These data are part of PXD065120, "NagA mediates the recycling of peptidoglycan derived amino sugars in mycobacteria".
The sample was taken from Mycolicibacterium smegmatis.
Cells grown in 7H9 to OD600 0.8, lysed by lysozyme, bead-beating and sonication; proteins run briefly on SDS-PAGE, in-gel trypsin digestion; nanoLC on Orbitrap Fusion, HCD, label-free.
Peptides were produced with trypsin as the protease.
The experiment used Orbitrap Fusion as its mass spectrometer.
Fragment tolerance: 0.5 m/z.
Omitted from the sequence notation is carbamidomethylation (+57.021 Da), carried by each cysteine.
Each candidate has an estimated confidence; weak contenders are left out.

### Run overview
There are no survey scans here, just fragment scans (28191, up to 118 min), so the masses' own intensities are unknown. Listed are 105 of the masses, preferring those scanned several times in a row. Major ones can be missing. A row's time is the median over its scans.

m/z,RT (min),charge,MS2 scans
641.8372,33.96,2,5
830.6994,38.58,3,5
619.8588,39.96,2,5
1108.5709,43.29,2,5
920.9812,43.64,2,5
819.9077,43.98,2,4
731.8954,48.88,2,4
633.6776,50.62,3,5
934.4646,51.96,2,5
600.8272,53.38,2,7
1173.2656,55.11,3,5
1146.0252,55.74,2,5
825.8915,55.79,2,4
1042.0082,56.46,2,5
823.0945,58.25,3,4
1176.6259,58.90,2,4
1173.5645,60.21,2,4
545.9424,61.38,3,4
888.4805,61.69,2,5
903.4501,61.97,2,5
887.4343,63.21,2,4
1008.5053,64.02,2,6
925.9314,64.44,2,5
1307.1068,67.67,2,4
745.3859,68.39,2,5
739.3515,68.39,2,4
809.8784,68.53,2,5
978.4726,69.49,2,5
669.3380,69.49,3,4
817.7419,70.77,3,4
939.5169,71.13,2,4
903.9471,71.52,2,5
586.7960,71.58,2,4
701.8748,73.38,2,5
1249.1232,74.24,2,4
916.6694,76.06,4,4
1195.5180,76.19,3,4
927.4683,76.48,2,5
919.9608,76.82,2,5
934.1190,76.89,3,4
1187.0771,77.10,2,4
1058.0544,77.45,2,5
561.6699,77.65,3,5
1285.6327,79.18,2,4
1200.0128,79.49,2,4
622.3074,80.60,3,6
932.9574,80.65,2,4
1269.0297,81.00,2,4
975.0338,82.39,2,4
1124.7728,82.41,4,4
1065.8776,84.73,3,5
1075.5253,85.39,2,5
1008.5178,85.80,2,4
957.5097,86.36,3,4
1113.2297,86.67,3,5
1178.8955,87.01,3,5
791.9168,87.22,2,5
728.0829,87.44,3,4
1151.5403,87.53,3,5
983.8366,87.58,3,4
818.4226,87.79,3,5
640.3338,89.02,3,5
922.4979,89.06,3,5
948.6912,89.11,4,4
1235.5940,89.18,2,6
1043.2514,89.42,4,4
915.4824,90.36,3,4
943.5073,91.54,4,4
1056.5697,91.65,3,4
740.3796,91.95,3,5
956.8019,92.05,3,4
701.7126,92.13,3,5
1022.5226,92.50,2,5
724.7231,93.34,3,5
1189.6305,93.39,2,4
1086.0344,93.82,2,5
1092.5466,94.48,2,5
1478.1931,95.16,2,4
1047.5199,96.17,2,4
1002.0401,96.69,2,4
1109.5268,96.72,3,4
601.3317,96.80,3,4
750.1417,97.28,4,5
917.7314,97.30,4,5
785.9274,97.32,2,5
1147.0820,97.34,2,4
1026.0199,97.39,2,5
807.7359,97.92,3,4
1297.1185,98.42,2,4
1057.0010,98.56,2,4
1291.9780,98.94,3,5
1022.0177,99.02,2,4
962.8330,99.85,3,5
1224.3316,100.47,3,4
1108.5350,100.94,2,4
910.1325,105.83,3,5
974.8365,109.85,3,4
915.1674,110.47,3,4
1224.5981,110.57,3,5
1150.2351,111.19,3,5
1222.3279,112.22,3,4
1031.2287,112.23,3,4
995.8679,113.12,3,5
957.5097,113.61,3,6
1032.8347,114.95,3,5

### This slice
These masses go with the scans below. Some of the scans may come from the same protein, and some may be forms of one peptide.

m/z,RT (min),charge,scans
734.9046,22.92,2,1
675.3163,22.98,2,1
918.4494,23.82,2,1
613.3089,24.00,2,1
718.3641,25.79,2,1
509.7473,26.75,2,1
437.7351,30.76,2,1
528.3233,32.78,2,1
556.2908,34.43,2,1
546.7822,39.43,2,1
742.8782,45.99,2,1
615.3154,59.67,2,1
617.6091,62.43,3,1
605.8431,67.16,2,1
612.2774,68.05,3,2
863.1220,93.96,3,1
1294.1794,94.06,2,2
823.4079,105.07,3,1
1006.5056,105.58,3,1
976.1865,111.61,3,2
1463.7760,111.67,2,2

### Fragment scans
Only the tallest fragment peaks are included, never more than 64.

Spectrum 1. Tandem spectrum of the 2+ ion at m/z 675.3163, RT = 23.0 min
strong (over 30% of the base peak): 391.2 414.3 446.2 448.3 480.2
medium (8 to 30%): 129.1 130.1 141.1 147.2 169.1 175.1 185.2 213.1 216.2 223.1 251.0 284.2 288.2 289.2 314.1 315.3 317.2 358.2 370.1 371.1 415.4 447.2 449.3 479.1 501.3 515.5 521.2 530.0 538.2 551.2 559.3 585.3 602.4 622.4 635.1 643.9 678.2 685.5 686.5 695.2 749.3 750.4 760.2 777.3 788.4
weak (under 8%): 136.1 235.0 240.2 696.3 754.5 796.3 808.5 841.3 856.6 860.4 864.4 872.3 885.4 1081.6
Putative IDs: {"APDTTDPTVSAM(ox)K": "90%"}
Identified fragments: {"y1-H2O": 129.1, "a2": 141.1, "y1": 147.2, "b2": 169.1, "b3": 284.2, "y5": 551.2, "y7": 749.3, "y7 M+1": 750.4, "y8": 864.4}

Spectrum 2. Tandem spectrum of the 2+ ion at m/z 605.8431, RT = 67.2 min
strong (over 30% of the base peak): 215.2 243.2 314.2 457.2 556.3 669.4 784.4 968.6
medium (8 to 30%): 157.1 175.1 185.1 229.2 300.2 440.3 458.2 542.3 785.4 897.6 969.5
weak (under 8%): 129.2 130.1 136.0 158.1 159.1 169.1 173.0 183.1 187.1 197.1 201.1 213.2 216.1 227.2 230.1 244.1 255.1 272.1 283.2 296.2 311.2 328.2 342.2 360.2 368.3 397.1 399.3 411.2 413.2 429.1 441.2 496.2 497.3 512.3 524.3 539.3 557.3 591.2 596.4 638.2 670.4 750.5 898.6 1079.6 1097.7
Putative IDs: {"LEALDLVPANR": "99%"}
Identified fragments: {"y1-H2O": 157.1, "y1": 175.1, "a2": 215.2, "b2": 243.2, "y2-NH3": 272.1, "b3-H2O": 296.2, "b3": 314.2, "y3-H2O": 342.2, "y3": 360.2, "a4": 399.3, "y4-NH3": 440.3, "y4-NH3 M+1": 441.2, "y4": 457.2, "y4 M+1": 458.2, "b5-H2O": 524.3, "y5-NH3": 539.3, "b5": 542.3, "y5": 556.3, "y5 M+1": 557.3, "y6": 669.4, "y6 M+1": 670.4, "y7": 784.4, "y7 M+1": 785.4, "y8": 897.6, "y8 M+1": 898.6, "y9": 968.6, "y9 M+1": 969.5, "y10-H2O": 1079.6, "y10": 1097.7}

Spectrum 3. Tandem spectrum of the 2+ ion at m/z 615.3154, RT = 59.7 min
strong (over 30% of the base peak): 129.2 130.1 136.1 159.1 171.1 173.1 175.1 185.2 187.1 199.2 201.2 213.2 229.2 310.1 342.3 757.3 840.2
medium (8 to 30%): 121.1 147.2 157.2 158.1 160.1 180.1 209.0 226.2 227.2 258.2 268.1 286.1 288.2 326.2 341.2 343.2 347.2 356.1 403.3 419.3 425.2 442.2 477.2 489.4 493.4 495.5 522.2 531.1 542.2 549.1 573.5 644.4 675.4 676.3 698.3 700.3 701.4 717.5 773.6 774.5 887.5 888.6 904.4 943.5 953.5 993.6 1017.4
Putative IDs: {"LVIM(ox)GGAFDYK": "99%"}
Identified fragments: {"y1-H2O": 129.2, "imm(Y)": 136.1, "y1": 147.2, "a2": 185.2, "b2": 213.2, "y2": 310.1, "b3": 326.2, "y3": 425.2, "y6": 700.3, "y7": 757.3, "y8": 904.4, "y9": 1017.4}

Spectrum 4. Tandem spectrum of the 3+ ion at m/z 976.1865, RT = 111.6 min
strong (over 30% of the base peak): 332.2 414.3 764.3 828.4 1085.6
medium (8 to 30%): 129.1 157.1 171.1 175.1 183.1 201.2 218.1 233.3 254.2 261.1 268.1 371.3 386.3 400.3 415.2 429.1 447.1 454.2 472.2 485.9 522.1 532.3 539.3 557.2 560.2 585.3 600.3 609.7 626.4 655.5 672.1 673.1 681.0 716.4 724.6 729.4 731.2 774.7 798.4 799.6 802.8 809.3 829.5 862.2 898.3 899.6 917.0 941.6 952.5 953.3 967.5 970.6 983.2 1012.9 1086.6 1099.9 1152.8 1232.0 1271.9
Putative IDs: {"IFAVEPELAADTAESLALGSIVEWPVAK": "90%"}
Identified fragments: {"y1-H2O": 129.1, "y2": 218.1, "b2": 261.1, "b3": 332.2, "y4": 414.3, "y4 M+1": 415.2, "a5": 532.3, "b5": 560.2, "y5": 600.3, "y6": 729.4, "b15-H2O^2+": 764.3, "y7": 828.4, "y8": 941.6, "b9-H2O": 952.5, "y10": 1085.6, "y10 M+1": 1086.6}

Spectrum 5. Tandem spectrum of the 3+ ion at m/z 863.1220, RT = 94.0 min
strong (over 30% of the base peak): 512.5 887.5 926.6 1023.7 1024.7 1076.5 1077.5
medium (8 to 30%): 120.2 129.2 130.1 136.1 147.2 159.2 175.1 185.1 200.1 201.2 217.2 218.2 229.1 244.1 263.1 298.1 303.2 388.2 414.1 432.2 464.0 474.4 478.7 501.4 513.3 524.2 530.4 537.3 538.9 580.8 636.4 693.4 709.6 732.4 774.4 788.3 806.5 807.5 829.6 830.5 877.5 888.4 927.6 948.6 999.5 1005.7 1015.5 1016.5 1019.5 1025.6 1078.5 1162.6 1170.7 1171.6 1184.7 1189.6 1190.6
Putative IDs: {"DRFQNAESAGIVEFPPAGTLVGIAK": "99%"}
Identified fragments: {"imm(F)": 120.2, "y1-H2O": 129.2, "y1": 147.2, "y2-H2O": 200.1, "y2": 218.2, "a2 or y5^2+": 244.1, "y4": 388.2, "y10^2+": 464.0, "y11^2+": 512.5, "b10^2+": 538.9, "b13^2+": 709.6, "b6": 732.4, "y9": 829.6, "y10": 926.6, "y10 M+1": 927.6, "b8": 948.6, "y11-H2O": 1005.7, "b9": 1019.5, "y11": 1023.7, "y11 M+1": 1024.7, "b10": 1076.5, "y12": 1170.7, "b11": 1189.6, "b11 M+1": 1190.6}

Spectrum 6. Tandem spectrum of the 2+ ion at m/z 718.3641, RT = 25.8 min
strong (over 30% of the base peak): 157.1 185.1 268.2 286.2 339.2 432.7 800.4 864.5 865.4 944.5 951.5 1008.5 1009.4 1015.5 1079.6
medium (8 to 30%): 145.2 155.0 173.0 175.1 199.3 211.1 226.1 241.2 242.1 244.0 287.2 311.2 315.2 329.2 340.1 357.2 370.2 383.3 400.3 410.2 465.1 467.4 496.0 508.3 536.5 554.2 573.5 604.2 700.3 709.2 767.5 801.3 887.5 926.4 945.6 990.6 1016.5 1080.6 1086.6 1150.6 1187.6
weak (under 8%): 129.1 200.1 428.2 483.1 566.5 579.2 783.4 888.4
Putative IDs: {"LATAAGSPSTAM(ox)SVR": "99%"}
Identified fragments: {"a2 or y1-H2O": 157.1, "y1": 175.1, "b2": 185.1, "b3-H2O": 268.2, "b3": 286.2, "a4": 329.2, "b4-H2O": 339.2, "b4": 357.2, "a5": 400.3, "b5-H2O": 410.2, "b5": 428.2, "y8^2+": 432.7, "b6-H2O or y9-H2O^2+": 467.4, "y10-H2O^2+": 496.0, "y4": 508.3, "b7-H2O": 554.2, "y5": 579.2, "precursor-H2O^2+": 709.2, "y7": 767.5, "y8": 864.5, "y8 M+1": 865.4, "y9": 951.5, "y10": 1008.5, "y10 M+1": 1009.4, "y11": 1079.6, "y11 M+1": 1080.6, "y12": 1150.6}

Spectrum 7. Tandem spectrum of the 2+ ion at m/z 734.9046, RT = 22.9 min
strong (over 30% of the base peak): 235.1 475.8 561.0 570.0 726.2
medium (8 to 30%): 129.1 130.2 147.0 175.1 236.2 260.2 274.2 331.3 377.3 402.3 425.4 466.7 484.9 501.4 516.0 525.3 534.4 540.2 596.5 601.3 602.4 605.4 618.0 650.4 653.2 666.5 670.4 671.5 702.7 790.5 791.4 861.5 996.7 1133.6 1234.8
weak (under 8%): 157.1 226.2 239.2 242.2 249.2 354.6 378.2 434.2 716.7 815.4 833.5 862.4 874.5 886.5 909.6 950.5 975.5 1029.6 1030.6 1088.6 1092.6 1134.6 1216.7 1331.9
Putative IDs: {"HPTHSGHLTVAALK": "99%"}
Identified fragments: {"y1-H2O": 129.1, "y1": 147.0, "b2": 235.1, "y2-H2O": 242.2, "y2": 260.2, "y3": 331.3, "y4": 402.3, "b9-H2O^2+": 475.8, "b9^2+": 484.9, "y5": 501.4, "b10^2+": 534.4, "b11-H2O^2+": 561.0, "b11^2+": 570.0, "y6": 602.4, "b12^2+": 605.4, "y12^2+": 618.0, "y13^2+": 666.5, "precursor-H2O^2+": 726.2, "y9": 909.6, "b9-H2O": 950.5, "y10": 996.7, "y11": 1133.6, "y11 M+1": 1134.6, "y12-H2O": 1216.7, "y12": 1234.8, "y13": 1331.9}

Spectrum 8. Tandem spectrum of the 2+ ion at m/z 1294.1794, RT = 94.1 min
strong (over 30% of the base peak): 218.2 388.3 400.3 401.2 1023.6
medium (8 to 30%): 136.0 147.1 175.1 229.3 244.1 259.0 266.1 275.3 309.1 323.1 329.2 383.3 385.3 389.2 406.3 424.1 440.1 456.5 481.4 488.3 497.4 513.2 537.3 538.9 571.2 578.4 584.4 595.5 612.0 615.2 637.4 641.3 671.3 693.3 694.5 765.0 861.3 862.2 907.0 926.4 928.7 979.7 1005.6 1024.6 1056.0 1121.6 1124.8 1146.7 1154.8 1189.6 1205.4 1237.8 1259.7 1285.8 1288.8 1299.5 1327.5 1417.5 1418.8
Same neutral mass as scan 5, in a different charge state and at about the same time. The peaks in common include scan 5's b11, y1, y2, y4 and y11.
Putative IDs: {"DRFQNAESAGIVEFPPAGTLVGIAK": "90%"}
Identified fragments: {"y1": 147.1, "y2": 218.2, "a2": 244.1, "y4": 388.3, "b7": 861.3, "y19^2+": 928.7, "y11-H2O": 1005.6, "y11": 1023.6, "y11 M+1": 1024.6, "b11": 1189.6}

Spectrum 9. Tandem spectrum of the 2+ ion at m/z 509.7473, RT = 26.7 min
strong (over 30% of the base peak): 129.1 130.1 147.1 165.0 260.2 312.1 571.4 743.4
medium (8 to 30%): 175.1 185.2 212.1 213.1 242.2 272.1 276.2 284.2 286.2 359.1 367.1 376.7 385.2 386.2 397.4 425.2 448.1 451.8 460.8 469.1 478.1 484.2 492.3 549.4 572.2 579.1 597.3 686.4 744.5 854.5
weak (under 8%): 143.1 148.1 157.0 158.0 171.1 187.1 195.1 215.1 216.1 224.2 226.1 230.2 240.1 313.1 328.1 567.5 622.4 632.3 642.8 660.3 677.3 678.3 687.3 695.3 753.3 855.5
Putative IDs: {"M(ox)QGDPDVLK": "99%"}
Identified fragments: {"y1-H2O": 129.1, "y1-NH3": 130.1, "y1": 147.1, "y2-H2O": 242.2, "y2": 260.2, "b2": 276.2, "y5^2+": 286.2, "y3": 359.1, "b4": 448.1, "y5": 571.4, "y5 M+1": 572.2, "a6": 632.3, "b6": 660.3, "y6": 686.4, "y6 M+1": 687.3, "y7": 743.4, "y7 M+1": 744.5}

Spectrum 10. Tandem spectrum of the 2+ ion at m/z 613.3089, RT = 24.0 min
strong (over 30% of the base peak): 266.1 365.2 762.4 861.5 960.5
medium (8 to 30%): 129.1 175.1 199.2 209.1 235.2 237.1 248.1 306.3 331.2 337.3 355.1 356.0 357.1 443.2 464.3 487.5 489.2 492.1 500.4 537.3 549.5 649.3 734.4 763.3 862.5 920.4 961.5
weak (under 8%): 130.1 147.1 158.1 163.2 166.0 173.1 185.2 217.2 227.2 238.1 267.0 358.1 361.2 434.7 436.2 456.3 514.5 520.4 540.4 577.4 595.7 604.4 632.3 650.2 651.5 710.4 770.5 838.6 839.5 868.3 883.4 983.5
Putative IDs: {"GAHVVLCGAGER": "99%"}
Identified fragments: {"b2": 129.1, "y1-NH3": 158.1, "y1": 175.1, "b3-H2O": 248.1, "b3": 266.1, "a4": 337.3, "y3": 361.2, "b4": 365.2, "b5": 464.3, "y5": 489.2, "y10^2+": 549.5, "b6": 577.4, "precursor-H2O^2+": 604.4, "y6-NH3": 632.3, "y6": 649.3, "y6 M+1": 650.2, "y7": 762.4, "y7 M+1": 763.3, "y8": 861.5, "y8 M+1": 862.5, "y9": 960.5, "y9 M+1": 961.5}

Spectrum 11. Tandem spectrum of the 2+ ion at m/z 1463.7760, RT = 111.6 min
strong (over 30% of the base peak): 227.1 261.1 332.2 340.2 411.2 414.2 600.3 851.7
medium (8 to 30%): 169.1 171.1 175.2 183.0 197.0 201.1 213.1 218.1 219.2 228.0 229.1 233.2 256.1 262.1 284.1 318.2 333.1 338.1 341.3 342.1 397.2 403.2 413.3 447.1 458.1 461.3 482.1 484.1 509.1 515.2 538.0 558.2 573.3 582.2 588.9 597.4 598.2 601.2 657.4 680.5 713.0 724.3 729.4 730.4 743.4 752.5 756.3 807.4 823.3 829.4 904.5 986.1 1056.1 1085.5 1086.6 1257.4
Same neutral mass as scan 4, in a different charge state and at about the same time. The peaks in common include scan 4's b2, b3, y2, y4, y5, y6 and y10.
Putative IDs: {"IFAVEPELAADTAESLALGSIVEWPVAK": "90%"}
Identified fragments: {"y2-NH3": 201.1, "y2": 218.1, "a2": 233.2, "b2": 261.1, "b3": 332.2, "y4-NH3": 397.2, "a4": 403.2, "b4-H2O": 413.3, "y4": 414.2, "y5": 600.3, "y5 M+1": 601.2, "b6": 657.4, "y6": 729.4, "y6 M+1": 730.4, "y10": 1085.5, "y10 M+1": 1086.6}

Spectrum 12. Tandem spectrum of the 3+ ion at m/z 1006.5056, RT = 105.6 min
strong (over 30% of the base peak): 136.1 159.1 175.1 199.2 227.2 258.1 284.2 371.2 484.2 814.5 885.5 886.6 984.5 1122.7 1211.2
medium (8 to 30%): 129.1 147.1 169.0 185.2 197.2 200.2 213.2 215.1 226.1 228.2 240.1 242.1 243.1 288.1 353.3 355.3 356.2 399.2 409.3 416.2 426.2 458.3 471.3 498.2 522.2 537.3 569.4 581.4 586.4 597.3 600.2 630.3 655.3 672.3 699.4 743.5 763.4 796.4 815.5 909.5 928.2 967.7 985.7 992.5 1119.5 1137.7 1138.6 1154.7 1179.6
Putative IDs: {"LLEQILADEETHIDYLETQLQLM(ox)DK": "99%"}
Identified fragments: {"y1-H2O": 129.1, "imm(Y)": 136.1, "y1": 147.1, "a2": 199.2, "b2": 227.2, "b3": 356.2, "y3": 409.3, "b4": 484.2, "y4": 522.2, "a5": 569.4, "b5": 597.3, "y11^2+": 699.4, "y6": 763.4, "y8": 992.5, "b10-NH3": 1137.7, "b10 or y19^2+": 1154.7, "y20^2+": 1211.2}

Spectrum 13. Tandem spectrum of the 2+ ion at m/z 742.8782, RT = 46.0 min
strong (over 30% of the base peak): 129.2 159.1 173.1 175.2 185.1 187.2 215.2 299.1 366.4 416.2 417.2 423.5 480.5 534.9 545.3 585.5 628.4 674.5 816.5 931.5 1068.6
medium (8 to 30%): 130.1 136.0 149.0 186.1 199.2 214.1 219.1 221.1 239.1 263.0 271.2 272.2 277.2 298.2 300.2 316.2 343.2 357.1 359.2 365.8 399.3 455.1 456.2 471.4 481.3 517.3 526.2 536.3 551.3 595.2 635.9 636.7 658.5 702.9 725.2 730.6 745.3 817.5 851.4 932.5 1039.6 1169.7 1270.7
Putative IDs: {"TLTTHDAAEAWIR": "99%"}
Identified fragments: {"imm(W)": 159.1, "y1": 175.2, "a2": 187.2, "b2": 215.2, "y2-NH3": 271.2, "b3-H2O": 298.2, "b3": 316.2, "b4-H2O": 399.3, "y9^2+": 534.9, "b5-H2O": 536.3, "y4": 545.3, "y10^2+": 585.5, "y11^2+": 635.9, "y5": 674.5, "y6": 745.3, "y7": 816.5, "y7 M+1": 817.5, "y8": 931.5, "y8 M+1": 932.5, "y9": 1068.6, "y10": 1169.7, "y11": 1270.7}

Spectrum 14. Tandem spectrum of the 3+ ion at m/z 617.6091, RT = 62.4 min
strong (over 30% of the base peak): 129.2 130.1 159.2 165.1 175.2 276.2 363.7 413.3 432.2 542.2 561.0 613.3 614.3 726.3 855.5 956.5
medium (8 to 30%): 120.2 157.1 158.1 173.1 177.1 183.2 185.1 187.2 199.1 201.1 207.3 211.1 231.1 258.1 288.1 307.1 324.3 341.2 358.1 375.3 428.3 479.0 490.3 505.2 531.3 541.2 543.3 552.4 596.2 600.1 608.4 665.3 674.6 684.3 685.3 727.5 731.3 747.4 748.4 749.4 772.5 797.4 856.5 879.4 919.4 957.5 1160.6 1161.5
Putative IDs: {"M(ox)QDNWGFTELAEHTR": "99%"}
Identified fragments: {"y1-H2O": 157.1, "y1-NH3": 158.1, "imm(W)": 159.2, "y1": 175.2, "y3^2+": 207.3, "b2-H2O or y2-H2O": 258.1, "y2 or b2": 276.2, "y6^2+": 363.7, "y3": 413.3, "y7^2+": 428.3, "y8^2+": 479.0, "b4": 505.2, "y4": 542.2, "y4 M+1": 543.3, "y9^2+": 552.4, "y5": 613.3, "y5 M+1": 614.3, "y6": 726.3, "y6 M+1": 727.5, "b6-NH3 or y12^2+": 731.3, "y7": 855.5, "y7 M+1": 856.5, "y8": 956.5, "y8 M+1": 957.5, "y10": 1160.6, "y10 M+1": 1161.5}

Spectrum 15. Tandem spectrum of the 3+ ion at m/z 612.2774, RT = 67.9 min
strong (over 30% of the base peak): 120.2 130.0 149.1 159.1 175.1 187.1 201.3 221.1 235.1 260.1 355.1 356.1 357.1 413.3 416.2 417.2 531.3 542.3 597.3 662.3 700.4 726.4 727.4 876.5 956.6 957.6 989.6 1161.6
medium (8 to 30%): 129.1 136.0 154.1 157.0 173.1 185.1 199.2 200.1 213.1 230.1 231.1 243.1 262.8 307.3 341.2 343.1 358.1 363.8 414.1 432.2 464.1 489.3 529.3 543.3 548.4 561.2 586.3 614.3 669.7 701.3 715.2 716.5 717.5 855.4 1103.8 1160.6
Relative to scan 14, the neutral mass is about 16.00 Da lighter. Recurring here: scan 14's y1, y3, y4, y6, y6^2+, y7, y8 and y10. Shifted by that mass: that scan's b4 to 489.3.
Putative IDs: {"MQDNWGFTELAEHTR": "99%"}
Identified fragments: {"imm(F)": 120.2, "y1-H2O": 157.0, "imm(W)": 159.1, "y1": 175.1, "b2": 260.1, "y5^2+": 307.3, "b3-H2O": 357.1, "y6^2+": 363.8, "y3": 413.3, "b4": 489.3, "y4": 542.3, "b6-NH3": 715.2, "y6": 726.4, "y6 M+1": 727.4, "y7": 855.4, "y8": 956.6, "y8 M+1": 957.6, "y10": 1160.6}

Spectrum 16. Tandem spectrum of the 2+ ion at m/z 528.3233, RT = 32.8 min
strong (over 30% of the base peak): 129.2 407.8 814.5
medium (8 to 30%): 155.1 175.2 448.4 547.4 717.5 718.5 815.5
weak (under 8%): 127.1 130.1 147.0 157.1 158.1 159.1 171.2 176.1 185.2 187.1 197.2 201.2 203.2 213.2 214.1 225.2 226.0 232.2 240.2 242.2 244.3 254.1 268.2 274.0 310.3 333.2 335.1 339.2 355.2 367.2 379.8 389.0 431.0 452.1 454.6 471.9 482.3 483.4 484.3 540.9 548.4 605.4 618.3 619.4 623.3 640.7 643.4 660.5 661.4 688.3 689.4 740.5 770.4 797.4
Putative IDs: {"LKPGIVLCR": "99%"}
Identified fragments: {"y1": 175.2, "b2-NH3": 225.2, "b2": 242.2, "y2": 335.1, "b3": 339.2, "y7^2+": 407.8, "y3": 448.4, "y4": 547.4, "y4 M+1": 548.4, "y5": 660.5, "y5 M+1": 661.4, "y6": 717.5, "y6 M+1": 718.5, "y7-NH3": 797.4, "y7": 814.5, "y7 M+1": 815.5}

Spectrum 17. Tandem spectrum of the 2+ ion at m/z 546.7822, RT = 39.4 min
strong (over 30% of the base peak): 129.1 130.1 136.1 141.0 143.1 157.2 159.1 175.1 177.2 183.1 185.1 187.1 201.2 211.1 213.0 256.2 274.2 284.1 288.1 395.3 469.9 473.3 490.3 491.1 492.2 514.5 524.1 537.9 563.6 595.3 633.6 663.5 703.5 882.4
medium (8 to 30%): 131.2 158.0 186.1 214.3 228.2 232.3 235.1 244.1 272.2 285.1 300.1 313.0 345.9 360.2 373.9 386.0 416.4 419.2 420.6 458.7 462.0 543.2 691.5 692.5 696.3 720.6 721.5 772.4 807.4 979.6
Putative IDs: {"LPDATAETFK": "99%"}
Identified fragments: {"y1-H2O": 129.1, "a2": 183.1, "b2": 211.1, "y3": 395.3, "y9^2+": 490.3, "y4": 524.1, "precursor-H2O^2+": 537.9, "y5": 595.3, "y6": 696.3, "y8": 882.4, "y9": 979.6}

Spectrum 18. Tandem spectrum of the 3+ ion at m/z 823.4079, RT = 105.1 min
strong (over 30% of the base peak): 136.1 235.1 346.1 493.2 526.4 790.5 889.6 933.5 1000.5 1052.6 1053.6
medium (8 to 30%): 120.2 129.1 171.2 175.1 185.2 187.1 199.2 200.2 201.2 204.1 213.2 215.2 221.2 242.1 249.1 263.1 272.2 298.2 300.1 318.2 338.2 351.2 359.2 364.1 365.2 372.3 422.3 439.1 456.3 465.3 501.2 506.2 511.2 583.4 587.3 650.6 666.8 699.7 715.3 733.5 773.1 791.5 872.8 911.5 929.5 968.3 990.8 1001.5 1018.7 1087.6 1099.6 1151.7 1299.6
Putative IDs: {"GEHDFETLASETVYVGNIFALR": "99%"}
Identified fragments: {"imm(F)": 120.2, "imm(Y)": 136.1, "y1": 175.1, "b2": 187.1, "y3": 359.2, "b4": 439.1, "b8^2+": 465.3, "y4": 506.2, "b12-H2O^2+": 650.6, "b6": 715.3, "y6": 733.5, "y7": 790.5, "y7 M+1": 791.5, "y8": 889.6, "b8-H2O": 911.5, "b8": 929.5, "b9": 1000.5, "b9 M+1": 1001.5, "y9": 1052.6, "y9 M+1": 1053.6, "b10": 1087.6, "y10": 1151.7, "b12-H2O": 1299.6}

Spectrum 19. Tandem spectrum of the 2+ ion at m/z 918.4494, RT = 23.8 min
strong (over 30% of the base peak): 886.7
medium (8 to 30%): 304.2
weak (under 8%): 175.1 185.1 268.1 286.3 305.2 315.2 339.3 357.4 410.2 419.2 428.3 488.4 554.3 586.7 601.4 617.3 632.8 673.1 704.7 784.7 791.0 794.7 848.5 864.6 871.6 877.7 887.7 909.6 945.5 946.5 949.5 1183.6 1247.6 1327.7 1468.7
Against scan 6, this peptide measures about 400.17 Da heavier. Recurring here: scan 6's b2, b5 and y1.
Putative IDs: {"LATAAGSPSTAM(ox)SVRDER": "90%"}
Identified fragments: {"y1": 175.1, "b2": 185.1, "y2": 304.2, "b5-H2O": 410.2, "y3": 419.2, "b5": 428.3, "b7-H2O": 554.3, "precursor-H2O^2+": 909.6}

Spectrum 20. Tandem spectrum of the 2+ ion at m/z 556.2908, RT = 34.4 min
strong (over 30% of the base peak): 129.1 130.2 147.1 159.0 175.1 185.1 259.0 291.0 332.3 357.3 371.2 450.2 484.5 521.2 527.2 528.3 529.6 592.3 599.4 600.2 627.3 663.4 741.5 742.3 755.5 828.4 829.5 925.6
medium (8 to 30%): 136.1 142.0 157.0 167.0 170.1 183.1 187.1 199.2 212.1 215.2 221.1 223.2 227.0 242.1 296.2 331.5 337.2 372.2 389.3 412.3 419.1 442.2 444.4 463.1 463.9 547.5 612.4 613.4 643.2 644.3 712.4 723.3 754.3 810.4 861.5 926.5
Putative IDs: {"DAPSEQIPVR": "99%"}
Identified fragments: {"a2": 159.0, "y1": 175.1, "b2": 187.1, "b4 or y3": 371.2, "y4": 484.5, "precursor-H2O^2+": 547.5, "y5": 612.4, "b7-H2O": 723.3, "y6": 741.5, "y7-H2O or a8": 810.4, "y7": 828.4, "y7 M+1": 829.5, "y8": 925.6, "y8 M+1": 926.5}

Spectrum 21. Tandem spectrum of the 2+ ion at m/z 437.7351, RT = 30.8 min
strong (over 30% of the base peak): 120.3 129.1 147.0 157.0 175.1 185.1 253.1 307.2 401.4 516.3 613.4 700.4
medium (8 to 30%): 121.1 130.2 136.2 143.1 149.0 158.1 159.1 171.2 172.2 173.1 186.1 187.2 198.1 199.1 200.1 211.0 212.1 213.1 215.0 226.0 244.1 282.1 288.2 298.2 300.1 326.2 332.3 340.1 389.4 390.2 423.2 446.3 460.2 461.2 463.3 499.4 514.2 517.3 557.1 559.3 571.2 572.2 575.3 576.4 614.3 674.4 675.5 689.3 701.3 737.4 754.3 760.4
Putative IDs: {"SSSPDLLR": "99%"}
Identified fragments: {"a2": 147.0, "b2-H2O or y1-H2O": 157.0, "b2 or y1": 175.1, "b3-H2O": 244.1, "y2": 288.2, "y5^2+": 307.2, "y3": 401.4, "y4": 516.3, "y4 M+1": 517.3, "y5": 613.4, "y5 M+1": 614.3, "y6": 700.4, "y6 M+1": 701.3}

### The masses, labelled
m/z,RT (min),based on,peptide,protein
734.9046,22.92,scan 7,HPTHSGHLTVAALK,fadD8
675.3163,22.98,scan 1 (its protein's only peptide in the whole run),APDTTDPTVSAM(ox)K,mmpL3 (rests on one peptide)
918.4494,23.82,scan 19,LATAAGSPSTAM(ox)SVRDER,iunH
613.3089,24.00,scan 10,GAHVVLCGAGER,threonine ammonia-lyase (A0QY48)
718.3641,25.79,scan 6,LATAAGSPSTAM(ox)SVR,iunH
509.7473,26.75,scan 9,M(ox)QGDPDVLK,bfr
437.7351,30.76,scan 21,SSSPDLLR,fadD8
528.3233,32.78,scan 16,LKPGIVLCR,bfr
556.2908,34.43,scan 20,DAPSEQIPVR,upp
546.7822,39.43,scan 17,LPDATAETFK,fadD8
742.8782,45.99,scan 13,TLTTHDAAEAWIR,iunH
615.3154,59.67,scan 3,LVIM(ox)GGAFDYK,iunH
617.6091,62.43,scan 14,M(ox)QDNWGFTELAEHTR,bfr
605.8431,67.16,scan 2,LEALDLVPANR,fabD
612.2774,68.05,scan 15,MQDNWGFTELAEHTR,bfr
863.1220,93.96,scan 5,DRFQNAESAGIVEFPPAGTLVGIAK,fabD
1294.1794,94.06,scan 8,DRFQNAESAGIVEFPPAGTLVGIAK,fabD
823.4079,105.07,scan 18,GEHDFETLASETVYVGNIFALR,NTP pyrophosphohydrolase including oxidative damage repair enzymes (I7G3I3)
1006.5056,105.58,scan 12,LLEQILADEETHIDYLETQLQLM(ox)DK,bfr
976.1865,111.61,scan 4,IFAVEPELAADTAESLALGSIVEWPVAK,threonine ammonia-lyase (A0QY48)
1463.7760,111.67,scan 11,IFAVEPELAADTAESLALGSIVEWPVAK,threonine ammonia-lyase (A0QY48)

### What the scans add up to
- Scans 2, 5 and 8: 2 peptides of Malonyl CoA-acyl carrier protein transacylase (fabD, A0R0B2). These scans cover residues 130-140 and 243-267 of its 290 residues.
- Scans 3, 6, 13 and 19: 4 peptides of Inosine-uridine nucleoside hydrolase, IunH (iunH, I7FYH7). These scans cover residues 99-111, 148-158 and 221-238 of its 353 residues.
- Scans 4, 10 and 11: 2 peptides of threonine ammonia-lyase (MSMEG_3532, A0QY48). These scans cover residues 114-125 and 196-223 of its 316 residues.
- Scans 7, 17 and 21: 3 peptides of Fatty-acid-CoA ligase FadD8 (fadD8, I7G308). These scans cover residues 38-59 and 422-431 of its 571 residues.
- Scans 9, 12, 14, 15 and 16: 4 peptides of Bacterioferritin (bfr, I7G9Y1). These scans cover residues 1-9, 31-45, 101-109 and 119-143 of its 161 residues.